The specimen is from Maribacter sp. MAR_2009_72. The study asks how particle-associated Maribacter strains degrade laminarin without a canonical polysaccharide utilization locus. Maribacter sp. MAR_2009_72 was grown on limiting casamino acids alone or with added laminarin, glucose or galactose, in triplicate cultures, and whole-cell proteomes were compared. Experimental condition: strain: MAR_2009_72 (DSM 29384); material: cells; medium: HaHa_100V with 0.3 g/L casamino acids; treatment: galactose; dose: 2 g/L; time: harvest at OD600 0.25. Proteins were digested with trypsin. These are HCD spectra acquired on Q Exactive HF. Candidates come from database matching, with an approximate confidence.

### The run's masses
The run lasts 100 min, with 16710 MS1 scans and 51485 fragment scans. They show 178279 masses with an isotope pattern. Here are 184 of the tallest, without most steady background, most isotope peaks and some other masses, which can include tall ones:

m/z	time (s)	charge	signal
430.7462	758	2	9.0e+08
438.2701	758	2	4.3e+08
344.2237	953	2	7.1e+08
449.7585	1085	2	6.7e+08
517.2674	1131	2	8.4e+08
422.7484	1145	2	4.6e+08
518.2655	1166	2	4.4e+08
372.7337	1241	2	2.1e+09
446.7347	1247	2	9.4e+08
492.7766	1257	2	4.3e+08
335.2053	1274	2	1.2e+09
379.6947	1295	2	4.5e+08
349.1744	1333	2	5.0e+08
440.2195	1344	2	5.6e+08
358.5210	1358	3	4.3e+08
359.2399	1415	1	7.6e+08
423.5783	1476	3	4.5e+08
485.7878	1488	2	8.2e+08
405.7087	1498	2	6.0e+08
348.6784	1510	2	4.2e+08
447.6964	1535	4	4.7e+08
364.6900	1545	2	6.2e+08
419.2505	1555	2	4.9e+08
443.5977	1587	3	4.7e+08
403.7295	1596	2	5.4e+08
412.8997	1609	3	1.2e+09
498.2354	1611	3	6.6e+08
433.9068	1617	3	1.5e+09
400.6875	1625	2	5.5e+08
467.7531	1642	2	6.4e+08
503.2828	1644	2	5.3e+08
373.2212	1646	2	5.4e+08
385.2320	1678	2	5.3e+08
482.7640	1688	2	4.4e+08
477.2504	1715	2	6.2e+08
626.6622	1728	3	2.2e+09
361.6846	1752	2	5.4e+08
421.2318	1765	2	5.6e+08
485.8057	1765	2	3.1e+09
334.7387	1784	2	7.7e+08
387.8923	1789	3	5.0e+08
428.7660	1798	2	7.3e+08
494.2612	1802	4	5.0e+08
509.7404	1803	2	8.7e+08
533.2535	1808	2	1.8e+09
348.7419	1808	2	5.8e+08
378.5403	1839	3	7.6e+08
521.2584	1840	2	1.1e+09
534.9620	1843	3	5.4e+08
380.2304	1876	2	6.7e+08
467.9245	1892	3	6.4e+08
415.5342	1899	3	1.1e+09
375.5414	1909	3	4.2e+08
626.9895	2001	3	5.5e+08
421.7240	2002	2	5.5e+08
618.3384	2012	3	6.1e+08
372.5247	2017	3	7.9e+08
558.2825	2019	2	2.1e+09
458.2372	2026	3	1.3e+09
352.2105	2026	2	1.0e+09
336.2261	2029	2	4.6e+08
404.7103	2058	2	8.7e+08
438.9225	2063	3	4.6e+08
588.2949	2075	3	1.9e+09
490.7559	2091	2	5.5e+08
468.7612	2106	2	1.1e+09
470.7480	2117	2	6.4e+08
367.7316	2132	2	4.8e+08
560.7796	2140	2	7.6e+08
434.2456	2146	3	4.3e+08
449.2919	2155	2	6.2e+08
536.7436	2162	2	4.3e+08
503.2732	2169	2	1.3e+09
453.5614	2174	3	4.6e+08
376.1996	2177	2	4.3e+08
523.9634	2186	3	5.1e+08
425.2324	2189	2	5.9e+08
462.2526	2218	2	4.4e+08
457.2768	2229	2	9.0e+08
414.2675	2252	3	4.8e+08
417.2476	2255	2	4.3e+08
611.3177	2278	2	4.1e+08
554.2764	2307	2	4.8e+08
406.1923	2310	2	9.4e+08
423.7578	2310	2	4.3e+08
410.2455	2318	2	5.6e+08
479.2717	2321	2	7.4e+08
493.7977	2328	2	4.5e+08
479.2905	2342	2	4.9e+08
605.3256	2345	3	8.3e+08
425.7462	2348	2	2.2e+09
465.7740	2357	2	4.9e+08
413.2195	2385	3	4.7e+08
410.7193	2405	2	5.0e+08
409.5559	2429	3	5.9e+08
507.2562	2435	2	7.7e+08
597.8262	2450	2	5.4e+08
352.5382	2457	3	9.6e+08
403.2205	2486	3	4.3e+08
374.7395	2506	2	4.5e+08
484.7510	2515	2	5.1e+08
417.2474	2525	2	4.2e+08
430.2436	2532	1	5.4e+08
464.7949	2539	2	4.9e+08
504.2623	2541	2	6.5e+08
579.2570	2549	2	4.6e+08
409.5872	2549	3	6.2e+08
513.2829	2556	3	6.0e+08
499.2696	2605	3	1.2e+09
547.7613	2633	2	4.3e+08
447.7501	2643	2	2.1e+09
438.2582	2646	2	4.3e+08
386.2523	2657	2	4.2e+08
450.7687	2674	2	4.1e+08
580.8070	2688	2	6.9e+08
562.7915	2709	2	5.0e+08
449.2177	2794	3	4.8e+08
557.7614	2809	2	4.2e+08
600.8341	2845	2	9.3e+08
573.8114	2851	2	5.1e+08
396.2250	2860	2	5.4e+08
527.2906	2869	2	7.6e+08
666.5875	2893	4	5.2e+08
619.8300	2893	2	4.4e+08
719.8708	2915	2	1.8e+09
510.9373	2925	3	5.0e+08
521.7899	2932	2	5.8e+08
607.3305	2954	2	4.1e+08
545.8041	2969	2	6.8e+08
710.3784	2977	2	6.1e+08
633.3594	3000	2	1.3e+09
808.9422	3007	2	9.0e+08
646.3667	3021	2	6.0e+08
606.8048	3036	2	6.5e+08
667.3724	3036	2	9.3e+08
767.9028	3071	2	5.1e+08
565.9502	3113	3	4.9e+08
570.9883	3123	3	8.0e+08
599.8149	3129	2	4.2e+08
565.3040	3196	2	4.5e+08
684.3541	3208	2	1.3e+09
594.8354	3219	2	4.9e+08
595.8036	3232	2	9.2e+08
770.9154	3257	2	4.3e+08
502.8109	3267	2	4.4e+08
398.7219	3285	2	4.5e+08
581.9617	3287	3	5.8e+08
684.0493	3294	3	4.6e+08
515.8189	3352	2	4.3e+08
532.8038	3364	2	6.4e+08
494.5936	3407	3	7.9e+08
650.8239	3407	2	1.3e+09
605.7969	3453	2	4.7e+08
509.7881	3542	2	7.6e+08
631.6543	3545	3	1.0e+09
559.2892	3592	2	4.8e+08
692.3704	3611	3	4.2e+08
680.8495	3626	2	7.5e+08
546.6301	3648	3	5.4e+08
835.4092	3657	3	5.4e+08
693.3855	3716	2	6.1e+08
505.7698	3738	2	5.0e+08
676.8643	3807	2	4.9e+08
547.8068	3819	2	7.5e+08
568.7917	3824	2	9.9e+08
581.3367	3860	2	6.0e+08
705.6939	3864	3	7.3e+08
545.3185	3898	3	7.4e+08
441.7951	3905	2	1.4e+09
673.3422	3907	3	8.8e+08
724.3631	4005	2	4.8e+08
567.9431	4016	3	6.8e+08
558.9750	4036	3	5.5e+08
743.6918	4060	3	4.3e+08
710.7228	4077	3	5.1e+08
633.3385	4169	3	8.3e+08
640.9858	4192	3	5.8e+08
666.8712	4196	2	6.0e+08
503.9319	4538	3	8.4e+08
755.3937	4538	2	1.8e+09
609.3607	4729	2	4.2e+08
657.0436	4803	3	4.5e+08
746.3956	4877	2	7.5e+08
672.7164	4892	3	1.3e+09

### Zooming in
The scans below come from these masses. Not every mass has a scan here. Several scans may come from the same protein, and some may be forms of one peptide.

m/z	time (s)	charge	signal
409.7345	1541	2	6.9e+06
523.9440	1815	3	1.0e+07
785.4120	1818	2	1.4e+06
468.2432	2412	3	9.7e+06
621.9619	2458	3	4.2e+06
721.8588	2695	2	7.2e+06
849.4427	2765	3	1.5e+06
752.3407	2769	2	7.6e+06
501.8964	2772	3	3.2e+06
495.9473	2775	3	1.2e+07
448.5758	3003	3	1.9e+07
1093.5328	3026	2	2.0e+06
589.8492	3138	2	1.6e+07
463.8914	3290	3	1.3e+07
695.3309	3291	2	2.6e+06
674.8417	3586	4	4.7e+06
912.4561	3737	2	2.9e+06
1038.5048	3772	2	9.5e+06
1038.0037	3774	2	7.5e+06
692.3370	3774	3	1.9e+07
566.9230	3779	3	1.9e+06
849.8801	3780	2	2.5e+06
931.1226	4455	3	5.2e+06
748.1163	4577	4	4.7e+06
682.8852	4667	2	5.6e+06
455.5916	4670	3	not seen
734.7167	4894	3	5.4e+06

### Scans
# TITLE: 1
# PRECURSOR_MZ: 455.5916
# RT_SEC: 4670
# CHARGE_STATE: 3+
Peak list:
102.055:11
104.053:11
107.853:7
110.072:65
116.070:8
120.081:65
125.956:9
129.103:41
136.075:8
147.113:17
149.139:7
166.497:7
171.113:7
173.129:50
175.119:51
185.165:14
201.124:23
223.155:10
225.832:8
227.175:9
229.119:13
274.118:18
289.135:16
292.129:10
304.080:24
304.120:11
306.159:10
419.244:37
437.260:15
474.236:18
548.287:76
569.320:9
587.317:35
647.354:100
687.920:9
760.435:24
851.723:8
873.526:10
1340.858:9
Match: TVGSFLIVELMR
Estimated confidence: 99%
Source protein: N4-(Beta-N-acetylglucosaminyl)-L-asparaginase (SAMN05192545_2815, A0ABY0USE7, Maribacter dokdonensis)
Annotated peaks: y1 175.119; y2 306.159; y3 419.244; y4 548.287; y5 647.354; y6 760.435; y7 873.526; y7²⁺ 437.260; b2 201.124; y2-NH3 289.135; b5-H2O 474.236; b6-H2O 587.317; a2 173.129; int. LI 227.175; int. VE 229.119; int. GSF-H2O 274.118; int. GSF 292.129; immonium E 102.055; immonium M 104.053; immonium F 120.081

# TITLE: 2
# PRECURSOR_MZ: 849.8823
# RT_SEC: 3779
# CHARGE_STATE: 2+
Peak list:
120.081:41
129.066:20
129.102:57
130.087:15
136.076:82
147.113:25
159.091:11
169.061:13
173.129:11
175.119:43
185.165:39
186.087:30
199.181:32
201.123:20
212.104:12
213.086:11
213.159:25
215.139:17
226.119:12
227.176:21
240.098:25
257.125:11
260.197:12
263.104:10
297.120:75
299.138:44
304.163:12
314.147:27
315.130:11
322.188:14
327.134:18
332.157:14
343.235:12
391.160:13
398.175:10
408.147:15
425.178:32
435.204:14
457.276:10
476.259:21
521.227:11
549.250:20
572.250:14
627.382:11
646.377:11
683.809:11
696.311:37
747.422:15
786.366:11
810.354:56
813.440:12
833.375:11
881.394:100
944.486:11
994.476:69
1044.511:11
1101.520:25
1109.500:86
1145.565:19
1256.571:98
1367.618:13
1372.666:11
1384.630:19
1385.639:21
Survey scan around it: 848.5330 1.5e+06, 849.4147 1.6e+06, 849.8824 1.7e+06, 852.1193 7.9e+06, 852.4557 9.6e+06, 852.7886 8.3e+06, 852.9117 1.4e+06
Match: EGQQFDLANFNMER
Estimated confidence: 99%
Annotated peaks: y1 175.119; y2 304.163; y3 435.204; y4 549.250; y5 696.311; y6 810.354; y7 881.394; y8 994.476; y9 1109.500; y10 1256.571; y11 1384.630; b3 315.130; y11-NH3 1367.618; y11-H2O²⁺ 683.809; b2-H2O 169.061; b3-H2O 297.120; b4-H2O 425.178; b5-H2O 572.250; int. GQ 186.087; int. QQ 257.125; int. FD 263.104; int. GQQ 314.147; int. QFD 391.160; immonium F 120.081; y11 iso1 1385.639

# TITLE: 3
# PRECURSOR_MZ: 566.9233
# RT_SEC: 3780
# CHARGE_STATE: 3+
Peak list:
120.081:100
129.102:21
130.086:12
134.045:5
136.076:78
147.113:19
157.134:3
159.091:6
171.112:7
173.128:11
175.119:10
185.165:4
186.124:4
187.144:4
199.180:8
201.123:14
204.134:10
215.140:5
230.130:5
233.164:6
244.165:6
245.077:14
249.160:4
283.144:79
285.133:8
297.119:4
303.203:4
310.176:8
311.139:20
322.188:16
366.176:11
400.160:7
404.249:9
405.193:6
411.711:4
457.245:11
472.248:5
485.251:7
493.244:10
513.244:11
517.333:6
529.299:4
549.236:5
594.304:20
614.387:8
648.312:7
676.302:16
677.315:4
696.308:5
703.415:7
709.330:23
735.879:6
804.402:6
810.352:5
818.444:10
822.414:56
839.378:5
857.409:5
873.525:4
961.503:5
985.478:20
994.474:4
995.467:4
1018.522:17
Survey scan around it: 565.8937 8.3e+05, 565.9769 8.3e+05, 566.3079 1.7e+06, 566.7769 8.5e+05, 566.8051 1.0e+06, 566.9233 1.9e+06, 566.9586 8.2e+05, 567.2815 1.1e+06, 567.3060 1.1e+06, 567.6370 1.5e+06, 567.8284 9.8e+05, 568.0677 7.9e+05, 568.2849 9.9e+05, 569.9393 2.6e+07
The same neutral mass as scan 2, at another charge and at about the same time. Shared peaks include scan 2's y1, y4, y5, y6 and y8.
Match: EGQQFDLANFNMER
Estimated confidence: 90%
Annotated peaks: y1 175.119; y4 549.236; y5 696.308; y6 810.352; y8 994.474; b3-H2O 297.119; immonium F 120.081

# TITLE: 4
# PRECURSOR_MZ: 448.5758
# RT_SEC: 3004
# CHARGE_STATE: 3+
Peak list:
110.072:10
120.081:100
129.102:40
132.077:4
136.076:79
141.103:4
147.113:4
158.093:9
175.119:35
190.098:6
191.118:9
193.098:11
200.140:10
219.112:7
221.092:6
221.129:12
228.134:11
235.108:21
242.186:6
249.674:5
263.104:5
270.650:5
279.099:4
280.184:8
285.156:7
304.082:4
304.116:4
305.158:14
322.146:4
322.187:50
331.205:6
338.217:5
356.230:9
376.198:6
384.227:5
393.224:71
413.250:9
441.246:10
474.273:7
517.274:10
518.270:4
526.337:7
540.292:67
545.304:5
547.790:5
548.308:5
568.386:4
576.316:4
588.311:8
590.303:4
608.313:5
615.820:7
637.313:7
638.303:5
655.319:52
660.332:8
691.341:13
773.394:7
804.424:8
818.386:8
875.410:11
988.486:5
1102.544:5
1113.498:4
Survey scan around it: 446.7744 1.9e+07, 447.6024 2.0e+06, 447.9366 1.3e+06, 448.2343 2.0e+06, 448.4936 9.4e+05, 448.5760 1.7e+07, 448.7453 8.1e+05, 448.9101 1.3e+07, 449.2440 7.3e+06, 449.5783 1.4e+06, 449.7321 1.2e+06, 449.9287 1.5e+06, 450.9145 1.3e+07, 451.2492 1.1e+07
Match: IKNLGYDFAFR
Estimated confidence: 99%
Annotated peaks: y1 175.119; y2 322.187; y3 393.224; y4 540.292; y4²⁺ 270.650; y5 655.319; y6 818.386; y7 875.410; y8 988.486; y10²⁺ 615.820; b2 242.186; b3 356.230; b5 526.337; b7 804.424; y1-NH3 158.093; y2-NH3 305.158; y3-NH3 376.198; y5-H2O 637.313; b3-H2O 338.217; int. FA-CO 191.118; int. GY-CO 193.098; int. NL-CO 200.140; int. FA 219.112; int. GY 221.092; int. NL 228.134; int. DF-CO 235.108; int. DF 263.104; int. YD 279.099; int. NLG 285.156; int. KNLG 413.250; immonium F 120.081; immonium Y 136.076

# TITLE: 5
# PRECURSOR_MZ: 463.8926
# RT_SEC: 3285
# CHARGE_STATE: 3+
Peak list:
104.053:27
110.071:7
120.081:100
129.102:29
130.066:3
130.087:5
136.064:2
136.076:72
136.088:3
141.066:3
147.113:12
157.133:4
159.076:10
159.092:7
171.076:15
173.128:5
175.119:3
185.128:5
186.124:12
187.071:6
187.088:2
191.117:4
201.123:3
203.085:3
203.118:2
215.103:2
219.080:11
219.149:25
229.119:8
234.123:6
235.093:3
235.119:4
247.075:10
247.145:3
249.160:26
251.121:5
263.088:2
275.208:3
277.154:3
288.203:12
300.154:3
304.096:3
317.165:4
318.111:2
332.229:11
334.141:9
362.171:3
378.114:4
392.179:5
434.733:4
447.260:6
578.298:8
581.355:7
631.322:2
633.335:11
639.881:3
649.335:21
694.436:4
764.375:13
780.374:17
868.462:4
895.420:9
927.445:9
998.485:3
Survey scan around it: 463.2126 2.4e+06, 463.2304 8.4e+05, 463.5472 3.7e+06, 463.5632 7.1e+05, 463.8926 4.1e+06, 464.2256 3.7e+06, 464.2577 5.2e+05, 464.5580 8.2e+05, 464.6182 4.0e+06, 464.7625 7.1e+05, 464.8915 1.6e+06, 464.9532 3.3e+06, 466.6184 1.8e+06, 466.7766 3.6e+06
Match: YLDAFMADMGKK
Estimated confidence: 90%
Annotated peaks: y1 147.113; y2 275.208; y3 332.229; y5 578.298; y6 649.335; y7 780.374; y8 927.445; y9 998.485; b2 277.154; b3 392.179; y1-H2O 129.102; y1-NH3 130.087; y6-H2O 631.322; a2 249.160; int. DA-CO 159.076; int. GK 186.124; int. DA 187.071; int. LD-CO 201.123; int. MA 203.085; int. DM-CO 219.080; int. LD 229.119; int. DM 247.075; int. LDA 300.154; int. DMG 304.096; int. MGK 317.165; int. MAD 318.111; int. DAF 334.141; immonium M 104.053; immonium F 120.081; immonium Y 136.076

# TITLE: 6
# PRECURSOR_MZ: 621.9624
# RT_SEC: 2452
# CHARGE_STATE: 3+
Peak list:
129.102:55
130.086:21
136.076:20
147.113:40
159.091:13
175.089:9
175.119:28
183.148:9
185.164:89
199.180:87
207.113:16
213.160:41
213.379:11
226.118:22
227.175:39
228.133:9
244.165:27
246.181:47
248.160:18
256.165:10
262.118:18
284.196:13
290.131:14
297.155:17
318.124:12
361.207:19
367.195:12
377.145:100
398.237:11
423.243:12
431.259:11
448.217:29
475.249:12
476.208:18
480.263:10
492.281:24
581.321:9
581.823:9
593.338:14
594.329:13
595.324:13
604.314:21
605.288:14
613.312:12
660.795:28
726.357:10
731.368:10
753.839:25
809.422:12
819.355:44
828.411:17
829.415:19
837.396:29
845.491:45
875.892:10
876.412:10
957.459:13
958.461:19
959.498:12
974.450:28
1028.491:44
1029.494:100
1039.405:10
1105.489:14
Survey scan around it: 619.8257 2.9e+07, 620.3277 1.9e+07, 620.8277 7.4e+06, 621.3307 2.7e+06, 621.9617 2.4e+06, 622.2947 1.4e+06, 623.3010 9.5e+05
Match: ILMWSQMHGNESTTTK
Estimated confidence: 99%
Source protein: Zinc carboxypeptidase (SAMN05192545_1563, A0ABY0UE43, Maribacter dokdonensis)
Annotated peaks: y1 147.113; y2 248.160; y8 837.396; y9 974.450; y10 1105.489; y12²⁺ 660.795; y13²⁺ 753.839; y14²⁺ 819.355; y15²⁺ 875.892; b2 227.175; y1-H2O 129.102; y1-NH3 130.086; b5-H2O 613.312; a2 199.180; immonium W 159.091

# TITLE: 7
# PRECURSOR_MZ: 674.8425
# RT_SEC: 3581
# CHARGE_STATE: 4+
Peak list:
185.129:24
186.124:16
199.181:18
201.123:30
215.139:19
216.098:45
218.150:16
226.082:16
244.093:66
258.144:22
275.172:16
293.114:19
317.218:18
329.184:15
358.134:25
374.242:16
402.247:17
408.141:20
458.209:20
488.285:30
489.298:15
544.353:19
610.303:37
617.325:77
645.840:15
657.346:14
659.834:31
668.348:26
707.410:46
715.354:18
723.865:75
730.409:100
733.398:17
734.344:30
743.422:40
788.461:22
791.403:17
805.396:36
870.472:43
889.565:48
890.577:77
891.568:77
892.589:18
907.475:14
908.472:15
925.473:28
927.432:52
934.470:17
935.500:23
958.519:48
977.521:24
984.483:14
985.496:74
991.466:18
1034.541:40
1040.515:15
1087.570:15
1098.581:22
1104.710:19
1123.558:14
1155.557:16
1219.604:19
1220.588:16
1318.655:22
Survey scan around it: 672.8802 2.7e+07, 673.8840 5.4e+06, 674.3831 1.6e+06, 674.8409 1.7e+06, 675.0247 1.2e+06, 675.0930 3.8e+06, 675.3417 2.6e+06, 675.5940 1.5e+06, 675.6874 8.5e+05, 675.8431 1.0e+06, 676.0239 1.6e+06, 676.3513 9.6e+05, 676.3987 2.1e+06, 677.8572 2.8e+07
Match: YKELLDRGEDVQYEDILENVQK
Estimated confidence: 98%
Annotated peaks: y2 275.172; y3 374.242; y4 488.285; y5 617.325; y6 730.409; y8 958.519; y9 1087.570; b10 1219.604; b10²⁺ 610.303; b11 1318.655; b11²⁺ 659.834; b12²⁺ 723.865; b13²⁺ 805.396; b15²⁺ 927.432; b17²⁺ 1040.515; y2-NH3 258.144; b12-NH3²⁺ 715.354; int. YED 408.141

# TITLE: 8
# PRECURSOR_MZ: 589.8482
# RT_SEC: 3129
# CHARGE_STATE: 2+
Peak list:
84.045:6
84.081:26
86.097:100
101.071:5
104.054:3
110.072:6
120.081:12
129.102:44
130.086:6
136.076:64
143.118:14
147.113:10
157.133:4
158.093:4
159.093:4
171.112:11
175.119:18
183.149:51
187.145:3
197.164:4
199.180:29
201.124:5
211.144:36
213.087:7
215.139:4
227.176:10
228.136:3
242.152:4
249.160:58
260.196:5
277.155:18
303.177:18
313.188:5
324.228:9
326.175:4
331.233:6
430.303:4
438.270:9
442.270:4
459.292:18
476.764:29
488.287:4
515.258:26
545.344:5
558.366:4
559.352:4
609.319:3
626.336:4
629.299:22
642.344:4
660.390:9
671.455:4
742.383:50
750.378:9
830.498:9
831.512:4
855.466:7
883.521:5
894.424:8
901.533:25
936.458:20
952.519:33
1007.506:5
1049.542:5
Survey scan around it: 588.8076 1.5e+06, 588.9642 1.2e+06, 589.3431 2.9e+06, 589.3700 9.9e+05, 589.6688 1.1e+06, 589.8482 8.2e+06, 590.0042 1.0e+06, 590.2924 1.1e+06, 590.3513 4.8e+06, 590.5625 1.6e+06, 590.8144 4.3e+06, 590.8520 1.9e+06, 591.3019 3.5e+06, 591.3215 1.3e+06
Match: IIPILNPDGAR
Estimated confidence: 99%
Source protein: Zinc carboxypeptidase (SAMN05192545_1563, A0ABY0UE43, Maribacter dokdonensis)
Annotated peaks: y1 175.119; y3 303.177; y5 515.258; y6 629.299; y7 742.383; y8 855.466; y9 952.519; y9²⁺ 476.764; b2 227.176; b3 324.228; y1-NH3 158.093; a2 199.180; int. PILN 438.270; immonium L/I 86.097

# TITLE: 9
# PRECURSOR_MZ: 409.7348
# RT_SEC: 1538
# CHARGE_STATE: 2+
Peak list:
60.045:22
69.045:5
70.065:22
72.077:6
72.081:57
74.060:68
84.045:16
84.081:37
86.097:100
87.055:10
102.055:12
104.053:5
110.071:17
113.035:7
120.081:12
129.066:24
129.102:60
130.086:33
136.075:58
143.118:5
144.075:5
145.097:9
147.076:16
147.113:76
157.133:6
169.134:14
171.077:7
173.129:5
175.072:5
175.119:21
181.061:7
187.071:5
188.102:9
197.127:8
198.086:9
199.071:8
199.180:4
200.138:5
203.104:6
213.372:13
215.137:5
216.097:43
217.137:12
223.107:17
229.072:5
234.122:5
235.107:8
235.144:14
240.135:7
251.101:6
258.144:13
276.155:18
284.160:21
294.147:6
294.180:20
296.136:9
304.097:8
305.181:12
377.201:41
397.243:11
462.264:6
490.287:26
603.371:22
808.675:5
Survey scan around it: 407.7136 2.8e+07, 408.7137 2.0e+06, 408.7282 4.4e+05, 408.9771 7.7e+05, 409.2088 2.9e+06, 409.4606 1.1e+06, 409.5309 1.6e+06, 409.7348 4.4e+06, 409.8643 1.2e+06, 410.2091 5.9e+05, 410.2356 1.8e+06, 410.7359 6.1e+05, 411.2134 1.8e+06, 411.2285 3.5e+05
Match: TNLLTEK
Estimated confidence: 99%
Source protein: a variant or close relative of N4-(Beta-N-acetylglucosaminyl)-L-asparaginase (SAMN05192545_2815, A0ABY0USE7, Maribacter dokdonensis)
Annotated peaks: y1 147.113; y2 276.155; y3 377.201; y4 490.287; y5 603.371; b2 216.097; y1-H2O 129.102; y1-NH3 130.086; y2-H2O 258.144; b2-H2O 198.086; b2-NH3 199.071; a1 74.060; a2 188.102; int. LT-H2O 197.127; int. LT 215.137; immonium E-H2O 84.045; immonium K-NH3 84.081; immonium L/I 86.097; immonium N 87.055; immonium E 102.055

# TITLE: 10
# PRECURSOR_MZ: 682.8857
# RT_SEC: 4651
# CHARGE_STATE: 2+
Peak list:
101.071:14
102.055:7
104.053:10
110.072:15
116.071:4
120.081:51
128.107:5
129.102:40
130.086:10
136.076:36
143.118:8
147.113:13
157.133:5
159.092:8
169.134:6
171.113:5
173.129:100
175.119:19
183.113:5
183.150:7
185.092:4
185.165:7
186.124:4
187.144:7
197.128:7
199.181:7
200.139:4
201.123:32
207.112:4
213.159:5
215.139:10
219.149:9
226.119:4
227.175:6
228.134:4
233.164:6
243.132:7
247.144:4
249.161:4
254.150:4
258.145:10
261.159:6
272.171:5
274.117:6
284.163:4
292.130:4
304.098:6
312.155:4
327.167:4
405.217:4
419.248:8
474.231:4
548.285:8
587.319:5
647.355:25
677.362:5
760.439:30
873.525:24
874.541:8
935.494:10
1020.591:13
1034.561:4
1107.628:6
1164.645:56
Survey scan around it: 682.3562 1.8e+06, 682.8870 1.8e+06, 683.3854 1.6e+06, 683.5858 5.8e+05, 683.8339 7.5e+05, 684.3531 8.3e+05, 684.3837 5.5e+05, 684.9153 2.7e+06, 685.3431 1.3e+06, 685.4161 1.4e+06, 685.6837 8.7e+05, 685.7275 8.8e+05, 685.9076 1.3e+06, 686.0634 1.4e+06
The same neutral mass as scan 1, in a different charge state and at about the same time. The peaks in common include scan 1's b2, y1, y3, y4, y5, y6 and y7.
Match: TVGSFLIVELMR
Estimated confidence: 99%
Source protein: N4-(Beta-N-acetylglucosaminyl)-L-asparaginase (SAMN05192545_2815, A0ABY0USE7, Maribacter dokdonensis)
Annotated peaks: y1 175.119; y3 419.248; y4 548.285; y5 647.355; y6 760.439; y7 873.525; y8 1020.591; y9 1107.628; y10 1164.645; b2 201.123; b3 258.145; b2-H2O 183.113; b4-H2O 327.167; b5-H2O 474.231; b6-H2O 587.319; a2 173.129; int. IV-CO 185.165; int. LI-CO 199.181; int. IV 213.159; int. EL-CO 215.139; int. LI 227.175; int. FL-CO 233.164; int. EL 243.132; int. FL 261.159; int. GSF-H2O 274.117; int. GSF 292.130; int. GSFL 405.217; immonium E 102.055; immonium M 104.053; immonium F 120.081

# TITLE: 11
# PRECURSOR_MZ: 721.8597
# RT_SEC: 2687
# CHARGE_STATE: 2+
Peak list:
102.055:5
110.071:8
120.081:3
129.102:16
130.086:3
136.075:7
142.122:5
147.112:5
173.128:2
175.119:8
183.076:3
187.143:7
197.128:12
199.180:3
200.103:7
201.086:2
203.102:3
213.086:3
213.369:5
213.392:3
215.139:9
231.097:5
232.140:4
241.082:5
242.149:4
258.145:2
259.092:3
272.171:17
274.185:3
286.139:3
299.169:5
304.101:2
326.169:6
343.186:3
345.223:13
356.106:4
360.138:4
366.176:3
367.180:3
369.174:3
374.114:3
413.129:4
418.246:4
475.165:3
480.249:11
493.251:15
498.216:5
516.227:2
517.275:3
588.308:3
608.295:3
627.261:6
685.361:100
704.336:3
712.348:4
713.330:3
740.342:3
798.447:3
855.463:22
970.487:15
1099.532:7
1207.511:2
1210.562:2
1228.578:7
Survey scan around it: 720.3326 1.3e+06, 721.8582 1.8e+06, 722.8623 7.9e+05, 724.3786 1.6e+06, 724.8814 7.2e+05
Match: LTEEDGLPAGDLGR
Estimated confidence: 99%
Annotated peaks: y1 175.119; y2 232.140; y3 345.223; y5 517.275; y6 588.308; y7 685.361; y7²⁺ 343.186; y8 798.447; y9 855.463; y10 970.487; y11 1099.532; y12 1228.578; b2 215.139; y12-H2O 1210.562; b2-H2O 197.128; b3-H2O 326.169; b6-H2O 627.261; b7-H2O 740.342; a2 187.143; int. TE-CO 203.102; int. TE-H2O 213.086; int. TE 231.097; int. EE-H2O 241.082; int. EE 259.092; int. DGL 286.139; int. TEE 360.138; int. TEED 475.165; immonium E 102.055

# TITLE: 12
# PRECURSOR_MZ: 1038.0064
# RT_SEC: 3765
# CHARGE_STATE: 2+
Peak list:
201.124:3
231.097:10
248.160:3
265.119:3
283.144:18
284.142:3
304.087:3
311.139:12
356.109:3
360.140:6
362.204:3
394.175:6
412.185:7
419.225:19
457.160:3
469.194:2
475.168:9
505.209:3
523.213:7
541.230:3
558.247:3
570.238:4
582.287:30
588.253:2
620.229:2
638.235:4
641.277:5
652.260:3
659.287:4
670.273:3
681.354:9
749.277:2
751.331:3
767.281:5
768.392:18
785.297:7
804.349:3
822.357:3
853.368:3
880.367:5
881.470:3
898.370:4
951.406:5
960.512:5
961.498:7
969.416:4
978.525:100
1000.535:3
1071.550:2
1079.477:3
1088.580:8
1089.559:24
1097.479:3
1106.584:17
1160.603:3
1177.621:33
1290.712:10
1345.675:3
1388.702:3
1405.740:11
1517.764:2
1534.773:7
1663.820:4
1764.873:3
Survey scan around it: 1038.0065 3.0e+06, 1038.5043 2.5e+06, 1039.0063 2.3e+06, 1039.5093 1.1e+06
Match: FYTEEDLAQPLSVYGNTK
Estimated confidence: 99%
Annotated peaks: y2 248.160; y3 362.204; y4 419.225; y5 582.287; y6 681.354; y7 768.392; y8 881.470; y9 978.525; y10 1106.584; y11 1177.621; y12 1290.712; y13 1405.740; y14 1534.773; y15 1663.820; y16 1764.873; b2 311.139; b3 412.185; b4 541.230; b5 670.273; b6 785.297; b8 969.416; b9 1097.479; y9-H2O 960.512; y9-NH3 961.498; y10-H2O 1088.580; y10-NH3 1089.559; y11-NH3 1160.603; y13-NH3 1388.702; y14-NH3 1517.764; b3-H2O 394.175; b4-H2O 523.213; b5-H2O 652.260; b6-H2O 767.281; b7-H2O 880.367; b8-H2O 951.406; b9-H2O 1079.477; a2 283.144; int. LS 201.124; int. TE 231.097; int. YT 265.119; int. TEE 360.140; int. TEED 475.168

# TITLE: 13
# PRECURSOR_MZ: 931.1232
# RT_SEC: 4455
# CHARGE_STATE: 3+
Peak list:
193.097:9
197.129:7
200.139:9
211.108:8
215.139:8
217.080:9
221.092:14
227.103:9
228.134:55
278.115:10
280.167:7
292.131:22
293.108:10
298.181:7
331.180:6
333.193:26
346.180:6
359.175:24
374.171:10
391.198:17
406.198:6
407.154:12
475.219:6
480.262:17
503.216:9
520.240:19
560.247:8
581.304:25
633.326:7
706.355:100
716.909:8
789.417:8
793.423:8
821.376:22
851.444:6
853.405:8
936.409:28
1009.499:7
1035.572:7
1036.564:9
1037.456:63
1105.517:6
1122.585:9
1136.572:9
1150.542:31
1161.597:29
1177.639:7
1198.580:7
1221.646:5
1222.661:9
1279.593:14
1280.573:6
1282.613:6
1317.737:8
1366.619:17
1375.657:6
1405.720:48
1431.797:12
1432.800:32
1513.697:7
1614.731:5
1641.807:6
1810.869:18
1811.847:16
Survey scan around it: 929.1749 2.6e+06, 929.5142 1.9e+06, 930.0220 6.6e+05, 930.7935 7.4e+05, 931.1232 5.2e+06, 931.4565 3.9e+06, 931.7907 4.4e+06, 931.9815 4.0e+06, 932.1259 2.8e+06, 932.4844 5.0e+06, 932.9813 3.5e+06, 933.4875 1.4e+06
Match: INYELGYKPVTFSELTDDPEFWK
Estimated confidence: 99%
Source protein: N-acetyltransferase domain-containing protein (SAMN05192540_0693, A0A1H4K232, Maribacter dokdonensis)
Annotated peaks: y2 333.193; y3 480.262; y5 706.355; y6 821.376; y7 936.409; y8 1037.456; y9 1150.542; y10 1279.593; y11 1366.619; y12 1513.697; y13 1614.731; y15 1810.869; y19²⁺ 1136.572; y21²⁺ 1282.613; b2 228.134; b3 391.198; b4 520.240; b5 633.326; b7 853.405; b10 1177.639; b14 1641.807; b2-NH3 211.108; b3-NH3 374.171; b4-NH3 503.216; a2 200.139; int. GY-CO 193.097; int. PV 197.129; int. LT 215.139; int. SE 217.080; int. GY 221.092; int. PE 227.103; int. NY 278.115; int. YEL 406.198; int. NYE 407.154; int. PEFW 560.247
Probably mixed in: NLMVPFPPSSPSMALFK [z=2] - b3 359.175; y7 793.423; y11 1161.597; y13 1405.720

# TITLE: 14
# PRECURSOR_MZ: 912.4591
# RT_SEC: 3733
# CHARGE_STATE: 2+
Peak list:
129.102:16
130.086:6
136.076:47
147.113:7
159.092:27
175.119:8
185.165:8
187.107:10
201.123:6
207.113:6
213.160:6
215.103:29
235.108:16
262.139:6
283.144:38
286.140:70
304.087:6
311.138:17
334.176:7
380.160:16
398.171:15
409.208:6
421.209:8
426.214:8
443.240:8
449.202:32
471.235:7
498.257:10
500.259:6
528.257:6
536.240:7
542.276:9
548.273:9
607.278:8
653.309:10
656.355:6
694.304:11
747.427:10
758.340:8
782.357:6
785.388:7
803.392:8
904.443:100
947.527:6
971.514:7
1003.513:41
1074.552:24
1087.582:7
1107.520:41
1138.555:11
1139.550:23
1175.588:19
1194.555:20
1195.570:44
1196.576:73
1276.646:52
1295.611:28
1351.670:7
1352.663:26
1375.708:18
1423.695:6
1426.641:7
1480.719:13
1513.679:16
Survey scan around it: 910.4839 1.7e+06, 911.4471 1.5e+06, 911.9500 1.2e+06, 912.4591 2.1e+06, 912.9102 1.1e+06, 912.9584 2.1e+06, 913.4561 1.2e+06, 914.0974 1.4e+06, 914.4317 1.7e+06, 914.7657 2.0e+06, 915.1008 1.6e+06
Match: DVAYVTTAVPLSAEMEK
Estimated confidence: 99%
Annotated peaks: y1 147.113; y4 536.240; y5 607.278; y6 694.304; y8 904.443; y9 1003.513; y10 1074.552; y11 1175.588; y12 1276.646; y13 1375.708; b2 215.103; b3 286.140; b4 449.202; b5 548.273; y1-H2O 129.102; y1-NH3 130.086; b8-H2O 803.392; a2 187.107; a4 421.209; int. VT 201.123; int. AY-CO 207.113; int. AY 235.108; int. VAY 334.176; int. PLSAE 498.257; immonium Y 136.076

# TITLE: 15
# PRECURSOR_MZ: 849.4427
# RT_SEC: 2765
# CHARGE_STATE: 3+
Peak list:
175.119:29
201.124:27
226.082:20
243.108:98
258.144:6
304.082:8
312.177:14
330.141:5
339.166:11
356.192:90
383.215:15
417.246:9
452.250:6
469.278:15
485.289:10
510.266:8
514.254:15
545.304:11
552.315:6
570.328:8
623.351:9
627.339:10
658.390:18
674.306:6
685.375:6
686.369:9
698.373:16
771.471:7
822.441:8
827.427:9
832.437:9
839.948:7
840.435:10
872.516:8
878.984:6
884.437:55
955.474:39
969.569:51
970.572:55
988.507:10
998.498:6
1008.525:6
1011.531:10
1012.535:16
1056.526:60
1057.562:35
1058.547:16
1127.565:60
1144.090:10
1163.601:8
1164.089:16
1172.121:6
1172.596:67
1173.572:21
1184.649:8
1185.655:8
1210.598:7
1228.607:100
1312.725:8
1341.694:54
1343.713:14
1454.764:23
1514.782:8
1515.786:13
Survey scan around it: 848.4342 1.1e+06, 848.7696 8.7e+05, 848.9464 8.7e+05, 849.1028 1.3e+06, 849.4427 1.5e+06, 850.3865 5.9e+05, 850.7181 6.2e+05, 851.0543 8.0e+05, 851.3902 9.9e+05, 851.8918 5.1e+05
Match: TVGGNTEELKSDQQ(+0.98)SPTIIQLER via the M+2 peak
Estimated confidence: 35%
Other candidates: TVGGNTEELKSDQ(+0.98)QSPTIIQLER via the M+2 peak (confidence 30%); TVGGNTEELKSDQQSPTIIQLER via the M+3 peak (confidence 20%); TVGGN(+0.98)TEELKSDQQSPTIIQLER via the M+2 peak (confidence 5%)
A deamidated peptide is hard to tell from a heavier isotope of the unmodified one.
Annotated peaks (best match): y1 175.119; y3 417.246; y4 545.304; y5 658.390; y6 771.471; y7 872.516; y8 969.569; y8²⁺ 485.289; y10 1185.655; y13 1515.786; y14²⁺ 822.441; y15²⁺ 878.984; y18²⁺ 1058.547; y20²⁺ 1144.090; y21²⁺ 1172.596; b2 201.124; b3 258.144; y21-H2O²⁺ 1163.601; y21-NH3²⁺ 1164.089; int. GGNT 330.141; y8 iso1 970.572

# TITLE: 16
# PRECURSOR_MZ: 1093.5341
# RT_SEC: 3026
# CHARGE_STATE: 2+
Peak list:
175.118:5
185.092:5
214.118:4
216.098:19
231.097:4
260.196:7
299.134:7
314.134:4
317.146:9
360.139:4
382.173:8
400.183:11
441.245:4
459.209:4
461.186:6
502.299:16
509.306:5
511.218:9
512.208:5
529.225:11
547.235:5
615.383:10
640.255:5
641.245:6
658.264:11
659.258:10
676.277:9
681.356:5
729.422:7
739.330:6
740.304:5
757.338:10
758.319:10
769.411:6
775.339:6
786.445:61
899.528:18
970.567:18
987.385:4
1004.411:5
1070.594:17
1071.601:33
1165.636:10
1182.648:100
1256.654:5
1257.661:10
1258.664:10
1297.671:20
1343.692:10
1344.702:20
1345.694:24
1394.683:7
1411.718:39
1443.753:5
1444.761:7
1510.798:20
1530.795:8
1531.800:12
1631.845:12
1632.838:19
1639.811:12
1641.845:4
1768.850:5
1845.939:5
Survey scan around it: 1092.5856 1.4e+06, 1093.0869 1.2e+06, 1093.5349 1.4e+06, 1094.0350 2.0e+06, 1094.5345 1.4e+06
Match: TNTTEEVNDPDAIGNLNQLK
Estimated confidence: 99%
Annotated peaks: y2 260.196; y4 502.299; y5 615.383; y6 729.422; y7 786.445; y8 899.528; y9 970.567; y11 1182.648; y12 1297.671; y13 1411.718; y14 1510.798; y15 1639.811; y16 1768.850; b2 216.098; b3 317.146; b5 547.235; b6 676.277; b7 775.339; b9 1004.411; y7-NH3 769.411; y11-NH3 1165.636; y13-NH3 1394.683; b3-H2O 299.134; b4-H2O 400.183; b5-H2O 529.225; b6-H2O 658.264; b6-NH3 659.258; b7-H2O 757.338; b7-NH3 758.319; b9-NH3 987.385; int. VN 214.118; int. TE 231.097; int. TEE 360.139; int. TEEV 459.209; int. TTEE 461.186

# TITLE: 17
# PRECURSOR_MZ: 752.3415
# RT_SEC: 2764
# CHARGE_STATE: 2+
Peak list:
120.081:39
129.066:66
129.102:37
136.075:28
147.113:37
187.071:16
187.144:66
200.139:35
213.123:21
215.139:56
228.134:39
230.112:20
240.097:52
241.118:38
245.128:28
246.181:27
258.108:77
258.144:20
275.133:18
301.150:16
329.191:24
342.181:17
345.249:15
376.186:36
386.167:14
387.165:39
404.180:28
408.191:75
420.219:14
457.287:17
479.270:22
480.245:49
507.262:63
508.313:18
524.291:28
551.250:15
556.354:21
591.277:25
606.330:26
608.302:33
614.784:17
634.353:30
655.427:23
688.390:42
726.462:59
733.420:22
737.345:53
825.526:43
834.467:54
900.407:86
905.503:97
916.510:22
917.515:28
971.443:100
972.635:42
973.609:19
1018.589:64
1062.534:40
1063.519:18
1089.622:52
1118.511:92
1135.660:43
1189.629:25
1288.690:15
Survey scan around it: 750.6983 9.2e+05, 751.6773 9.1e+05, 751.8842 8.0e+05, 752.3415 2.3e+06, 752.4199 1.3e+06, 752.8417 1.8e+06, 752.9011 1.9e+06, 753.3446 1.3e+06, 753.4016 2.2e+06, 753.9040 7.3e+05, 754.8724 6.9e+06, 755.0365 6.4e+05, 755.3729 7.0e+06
Match: GAEQFAYEQGFEK
Estimated confidence: 99%
Source protein: N4-(Beta-N-acetylglucosaminyl)-L-asparaginase (SAMN05192545_2815, A0ABY0USE7, Maribacter dokdonensis)
Annotated peaks: y1 147.113; y4 480.245; y5 608.302; y6 737.345; y7 900.407; y8 971.443; y9 1118.511; b2 129.066; b3 258.108; b4 386.167; y1-H2O 129.102; y2-H2O 258.144; y5-NH3 591.277; y9-NH3²⁺ 551.250; y10-H2O²⁺ 614.784; b3-H2O 240.097; a3 230.112; immonium F 120.081; immonium Y 136.075
Probably mixed in: GETQALATVTLGTSR [z=2] - b2 187.071; y4 420.219; y6 634.353; y7 733.420; y8 834.467; y9 905.503; y10 1018.589; y11 1089.622

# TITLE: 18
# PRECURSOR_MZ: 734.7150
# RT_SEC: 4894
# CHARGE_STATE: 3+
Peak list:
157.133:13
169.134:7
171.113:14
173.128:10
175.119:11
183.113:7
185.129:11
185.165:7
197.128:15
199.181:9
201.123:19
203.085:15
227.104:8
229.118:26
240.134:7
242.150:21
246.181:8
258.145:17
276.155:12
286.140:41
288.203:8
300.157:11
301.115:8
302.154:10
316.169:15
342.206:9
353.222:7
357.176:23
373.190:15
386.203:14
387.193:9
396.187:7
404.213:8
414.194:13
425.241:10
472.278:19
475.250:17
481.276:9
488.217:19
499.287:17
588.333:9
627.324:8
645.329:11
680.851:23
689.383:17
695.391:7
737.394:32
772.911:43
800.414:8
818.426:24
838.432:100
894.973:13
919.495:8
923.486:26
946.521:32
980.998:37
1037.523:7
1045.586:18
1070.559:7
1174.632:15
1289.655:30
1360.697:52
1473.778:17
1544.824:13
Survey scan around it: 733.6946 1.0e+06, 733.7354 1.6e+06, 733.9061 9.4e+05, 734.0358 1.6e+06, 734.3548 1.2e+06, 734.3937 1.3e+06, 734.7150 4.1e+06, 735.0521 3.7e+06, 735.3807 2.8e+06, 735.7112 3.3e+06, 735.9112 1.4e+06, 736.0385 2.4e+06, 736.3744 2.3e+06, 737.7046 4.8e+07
Match: no confident match

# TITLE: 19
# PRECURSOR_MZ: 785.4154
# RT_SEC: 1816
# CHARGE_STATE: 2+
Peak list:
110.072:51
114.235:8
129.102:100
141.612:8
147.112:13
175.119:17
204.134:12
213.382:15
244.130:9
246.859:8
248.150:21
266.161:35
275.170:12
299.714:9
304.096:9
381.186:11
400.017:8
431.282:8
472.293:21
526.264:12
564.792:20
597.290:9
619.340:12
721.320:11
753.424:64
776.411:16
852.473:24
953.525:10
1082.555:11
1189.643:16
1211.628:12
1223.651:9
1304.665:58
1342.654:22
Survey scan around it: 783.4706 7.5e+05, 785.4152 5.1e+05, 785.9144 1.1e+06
Match: KVMEETPHVMLAGK
Estimated confidence: 90%
Source protein: N4-(Beta-N-acetylglucosaminyl)-L-asparaginase (SAMN05192545_2815, A0ABY0USE7, Maribacter dokdonensis)
Annotated peaks: y1 147.112; y2 204.134; y3 275.170; y8 852.473; y9 953.525; y10 1082.555; y11 1211.628; y12 1342.654; b9²⁺ 526.264; y1-H2O 129.102; precursor-H2O²⁺ 776.411; immonium H 110.072

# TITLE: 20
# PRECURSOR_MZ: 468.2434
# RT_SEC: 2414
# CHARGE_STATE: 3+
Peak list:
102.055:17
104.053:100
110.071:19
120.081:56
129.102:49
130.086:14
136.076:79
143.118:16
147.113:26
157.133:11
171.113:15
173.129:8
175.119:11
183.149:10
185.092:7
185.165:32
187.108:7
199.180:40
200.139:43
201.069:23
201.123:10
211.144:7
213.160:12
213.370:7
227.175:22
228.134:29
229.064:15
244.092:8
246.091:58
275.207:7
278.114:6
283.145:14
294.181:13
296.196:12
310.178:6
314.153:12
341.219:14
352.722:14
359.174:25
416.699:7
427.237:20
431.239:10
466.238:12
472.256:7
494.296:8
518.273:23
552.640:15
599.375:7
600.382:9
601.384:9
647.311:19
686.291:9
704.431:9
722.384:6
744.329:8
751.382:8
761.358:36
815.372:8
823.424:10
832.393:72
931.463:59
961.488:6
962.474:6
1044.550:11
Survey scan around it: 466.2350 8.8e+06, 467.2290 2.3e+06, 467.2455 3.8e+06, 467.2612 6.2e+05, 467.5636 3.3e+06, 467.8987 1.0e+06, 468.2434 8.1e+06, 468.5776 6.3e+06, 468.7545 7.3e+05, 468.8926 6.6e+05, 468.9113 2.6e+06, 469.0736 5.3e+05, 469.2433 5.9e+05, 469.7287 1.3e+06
Match: MNLIVANESHFK
Estimated confidence: 99%
Source protein: N-acetyltransferase domain-containing protein (SAMN05192540_0693, A0A1H4K232, Maribacter dokdonensis)
Annotated peaks: y1 147.113; y2 294.181; y3 431.239; y4 518.273; y5 647.311; y6 761.358; y7 832.393; y7²⁺ 416.699; y8 931.463; y8²⁺ 466.238; y9 1044.550; b2 246.091; b3 359.174; b4 472.256; y1-H2O 129.102; y1-NH3 130.086; y6-NH3 744.329; y7-NH3 815.372; b2-NH3 229.064; int. VA-CO 143.118; int. VA 171.113; int. IV-CO 185.165; int. LI-CO 199.180; int. NL-CO 200.139; int. IV 213.160; int. LI 227.175; int. NL 228.134; int. NE 244.092; int. NLI 341.219; immonium E 102.055; immonium M 104.053; immonium H 110.071; immonium F 120.081

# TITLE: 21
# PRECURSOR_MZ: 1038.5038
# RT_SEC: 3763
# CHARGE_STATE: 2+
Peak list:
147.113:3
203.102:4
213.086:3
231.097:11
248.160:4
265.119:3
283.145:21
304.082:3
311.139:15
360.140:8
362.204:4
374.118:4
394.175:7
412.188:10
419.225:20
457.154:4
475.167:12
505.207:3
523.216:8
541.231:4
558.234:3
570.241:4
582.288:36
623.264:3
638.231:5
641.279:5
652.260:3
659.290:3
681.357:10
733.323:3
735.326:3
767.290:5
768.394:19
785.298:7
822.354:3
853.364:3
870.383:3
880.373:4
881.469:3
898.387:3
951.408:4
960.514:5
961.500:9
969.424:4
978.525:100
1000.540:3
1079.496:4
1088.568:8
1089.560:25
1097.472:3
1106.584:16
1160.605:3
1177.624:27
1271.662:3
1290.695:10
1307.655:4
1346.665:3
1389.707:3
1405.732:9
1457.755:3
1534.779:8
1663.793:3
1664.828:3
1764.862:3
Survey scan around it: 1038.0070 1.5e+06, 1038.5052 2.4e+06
Match: FYTEEDLAQPLSVYGNTK via the M+1 peak
Estimated confidence: 99%
Annotated peaks: y1 147.113; y2 248.160; y3 362.204; y4 419.225; y5 582.288; y6 681.357; y7 768.394; y8 881.469; y9 978.525; y10 1106.584; y11 1177.624; y12 1290.695; y13 1405.732; y14 1534.779; y16 1764.862; b2 311.139; b3 412.188; b4 541.231; b6 785.298; b7 898.387; b8 969.424; b9 1097.472; y9-H2O 960.514; y9-NH3 961.500; y10-H2O 1088.568; y10-NH3 1089.560; y11-NH3 1160.605; b3-H2O 394.175; b4-H2O 523.216; b5-H2O 652.260; b6-H2O 767.290; b7-H2O 880.373; b8-H2O 951.408; a2 283.145; a7 870.383; int. TE-CO 203.102; int. TE-H2O 213.086; int. TE 231.097; int. YT 265.119; int. TEE 360.140; int. EED 374.118; int. TEED 475.167

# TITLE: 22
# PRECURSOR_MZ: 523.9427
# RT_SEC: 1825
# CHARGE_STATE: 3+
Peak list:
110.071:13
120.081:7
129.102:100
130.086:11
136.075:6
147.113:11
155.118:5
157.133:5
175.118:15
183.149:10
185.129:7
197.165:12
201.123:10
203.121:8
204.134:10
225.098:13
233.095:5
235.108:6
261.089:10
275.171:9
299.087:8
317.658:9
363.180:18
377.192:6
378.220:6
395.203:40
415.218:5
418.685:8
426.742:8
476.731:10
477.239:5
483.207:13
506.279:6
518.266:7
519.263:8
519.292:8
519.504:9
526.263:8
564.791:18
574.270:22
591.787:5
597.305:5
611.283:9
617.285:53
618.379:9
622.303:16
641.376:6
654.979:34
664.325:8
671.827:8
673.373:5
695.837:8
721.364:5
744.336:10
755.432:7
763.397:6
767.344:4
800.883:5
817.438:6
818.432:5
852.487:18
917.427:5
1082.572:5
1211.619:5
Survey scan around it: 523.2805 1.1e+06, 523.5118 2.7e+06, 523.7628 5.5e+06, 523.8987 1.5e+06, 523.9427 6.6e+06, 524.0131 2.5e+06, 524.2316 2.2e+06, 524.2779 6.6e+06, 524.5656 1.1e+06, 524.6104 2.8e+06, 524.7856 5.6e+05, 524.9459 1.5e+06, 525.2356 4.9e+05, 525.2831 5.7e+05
The same neutral mass as scan 19, at another charge and at about the same time. Shared peaks include that scan's b9²⁺, y1, y2, y3, y8, y10 and y11.
Match: KVMEETPHVMLAGK
Estimated confidence: 99%
Source protein: N4-(Beta-N-acetylglucosaminyl)-L-asparaginase (SAMN05192545_2815, A0ABY0USE7, Maribacter dokdonensis)
Annotated peaks: y1 147.113; y2 204.134; y3 275.171; y5 519.292; y7 755.432; y7²⁺ 378.220; y8 852.487; y8²⁺ 426.742; y10 1082.572; y11 1211.619; y12²⁺ 671.827; y13²⁺ 721.364; b5 617.285; b8²⁺ 476.731; b9²⁺ 526.263; b10²⁺ 591.787; y1-H2O 129.102; y1-NH3 130.086; y11-H2O²⁺ 597.305; precursor-NH3³⁺ 518.266; immonium H 110.071

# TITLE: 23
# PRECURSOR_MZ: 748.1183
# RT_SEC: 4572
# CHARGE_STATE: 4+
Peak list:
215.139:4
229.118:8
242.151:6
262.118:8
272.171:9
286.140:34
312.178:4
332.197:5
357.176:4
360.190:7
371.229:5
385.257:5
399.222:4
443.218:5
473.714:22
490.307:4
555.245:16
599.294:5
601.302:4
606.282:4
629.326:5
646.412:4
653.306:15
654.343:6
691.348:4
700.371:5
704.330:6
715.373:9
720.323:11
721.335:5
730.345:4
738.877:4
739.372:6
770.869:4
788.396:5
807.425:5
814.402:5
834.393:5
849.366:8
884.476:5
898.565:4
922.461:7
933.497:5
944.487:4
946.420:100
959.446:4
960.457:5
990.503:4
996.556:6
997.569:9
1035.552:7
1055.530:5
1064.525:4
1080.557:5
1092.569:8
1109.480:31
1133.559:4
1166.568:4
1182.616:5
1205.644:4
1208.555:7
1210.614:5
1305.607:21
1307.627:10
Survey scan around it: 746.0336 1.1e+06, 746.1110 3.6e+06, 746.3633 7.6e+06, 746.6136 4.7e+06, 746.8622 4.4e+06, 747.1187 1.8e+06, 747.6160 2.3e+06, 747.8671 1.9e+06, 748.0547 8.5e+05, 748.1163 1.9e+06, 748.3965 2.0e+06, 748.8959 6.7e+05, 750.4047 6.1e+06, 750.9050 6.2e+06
Match: GLDLQEISHVINFDTPVYPENYMHR via the M+2 peak
Estimated confidence: 98%
Annotated peaks: y2 312.178; y3 443.218; y4 606.282; y5 720.323; y6 849.366; y7 946.420; y7²⁺ 473.714; y8 1109.480; y8²⁺ 555.245; y9 1208.555; y10 1305.607; y10²⁺ 653.306; y19²⁺ 1166.568; b3 286.140; b4 399.222; b10 1092.569; b11 1205.644; a4 371.229; int. LD 229.118; int. LQ 242.151; int. NF 262.118; int. DLQ 357.176; int. PVY 360.190

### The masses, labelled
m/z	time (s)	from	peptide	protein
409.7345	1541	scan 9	TNLLTEK	a variant or close relative of N4-(Beta-N-acetylglucosaminyl)-L-asparaginase (A0ABY0USE7)
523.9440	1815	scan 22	KVMEETPHVMLAGK	N4-(Beta-N-acetylglucosaminyl)-L-asparaginase (A0ABY0USE7)
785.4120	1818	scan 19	KVMEETPHVMLAGK	N4-(Beta-N-acetylglucosaminyl)-L-asparaginase (A0ABY0USE7)
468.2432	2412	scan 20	MNLIVANESHFK	N-acetyltransferase domain-containing protein (A0A1H4K232)
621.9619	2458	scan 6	ILMWSQMHGNESTTTK	Zinc carboxypeptidase (A0ABY0UE43)
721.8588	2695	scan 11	LTEEDGLPAGDLGR	-
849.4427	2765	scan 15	TVGGNTEELKSDQQ(+0.98)SPTIIQLER via the M+2 peak (uncertain)	-
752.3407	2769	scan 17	GAEQFAYEQGFEK	N4-(Beta-N-acetylglucosaminyl)-L-asparaginase (A0ABY0USE7)
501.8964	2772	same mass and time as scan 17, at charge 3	GAEQFAYEQGFEK	N4-(Beta-N-acetylglucosaminyl)-L-asparaginase (A0ABY0USE7)
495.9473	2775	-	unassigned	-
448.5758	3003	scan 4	IKNLGYDFAFR	-
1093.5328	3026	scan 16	TNTTEEVNDPDAIGNLNQLK	-
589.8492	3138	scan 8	IIPILNPDGAR	Zinc carboxypeptidase (A0ABY0UE43)
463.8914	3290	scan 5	YLDAFMADMGKK	-
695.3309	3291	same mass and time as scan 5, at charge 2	YLDAFMADMGKK	-
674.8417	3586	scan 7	YKELLDRGEDVQYEDILENVQK	-
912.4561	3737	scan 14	DVAYVTTAVPLSAEMEK	-
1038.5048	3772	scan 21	FYTEEDLAQPLSVYGNTK via the M+1 peak	-
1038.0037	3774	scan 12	FYTEEDLAQPLSVYGNTK	-
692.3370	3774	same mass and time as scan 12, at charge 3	FYTEEDLAQPLSVYGNTK	-
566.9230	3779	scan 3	EGQQFDLANFNMER	-
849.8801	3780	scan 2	EGQQFDLANFNMER	-
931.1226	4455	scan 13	INYELGYKPVTFSELTDDPEFWK	N-acetyltransferase domain-containing protein (A0A1H4K232)
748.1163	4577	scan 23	GLDLQEISHVINFDTPVYPENYMHR via the M+2 peak	-
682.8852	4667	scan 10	TVGSFLIVELMR	N4-(Beta-N-acetylglucosaminyl)-L-asparaginase (A0ABY0USE7)
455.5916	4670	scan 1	TVGSFLIVELMR	N4-(Beta-N-acetylglucosaminyl)-L-asparaginase (A0ABY0USE7)
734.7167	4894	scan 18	unassigned	-

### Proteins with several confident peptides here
- Scans 1, 9, 10, 17, 19 and 22: 4 peptides of N4-(Beta-N-acetylglucosaminyl)-L-asparaginase (SAMN05192545_2815, A0ABY0USE7, Maribacter dokdonensis) or of its close relatives.
- Scans 6 and 8: 2 peptides of Zinc carboxypeptidase (SAMN05192545_1563, A0ABY0UE43, Maribacter dokdonensis). These scans cover residues 61-76 and 103-113 of its 367 residues.
- Scans 13 and 20: 2 peptides of N-acetyltransferase domain-containing protein (SAMN05192540_0693, A0A1H4K232, Maribacter dokdonensis). These scans cover residues 1-12 and 122-144 of its 204 residues.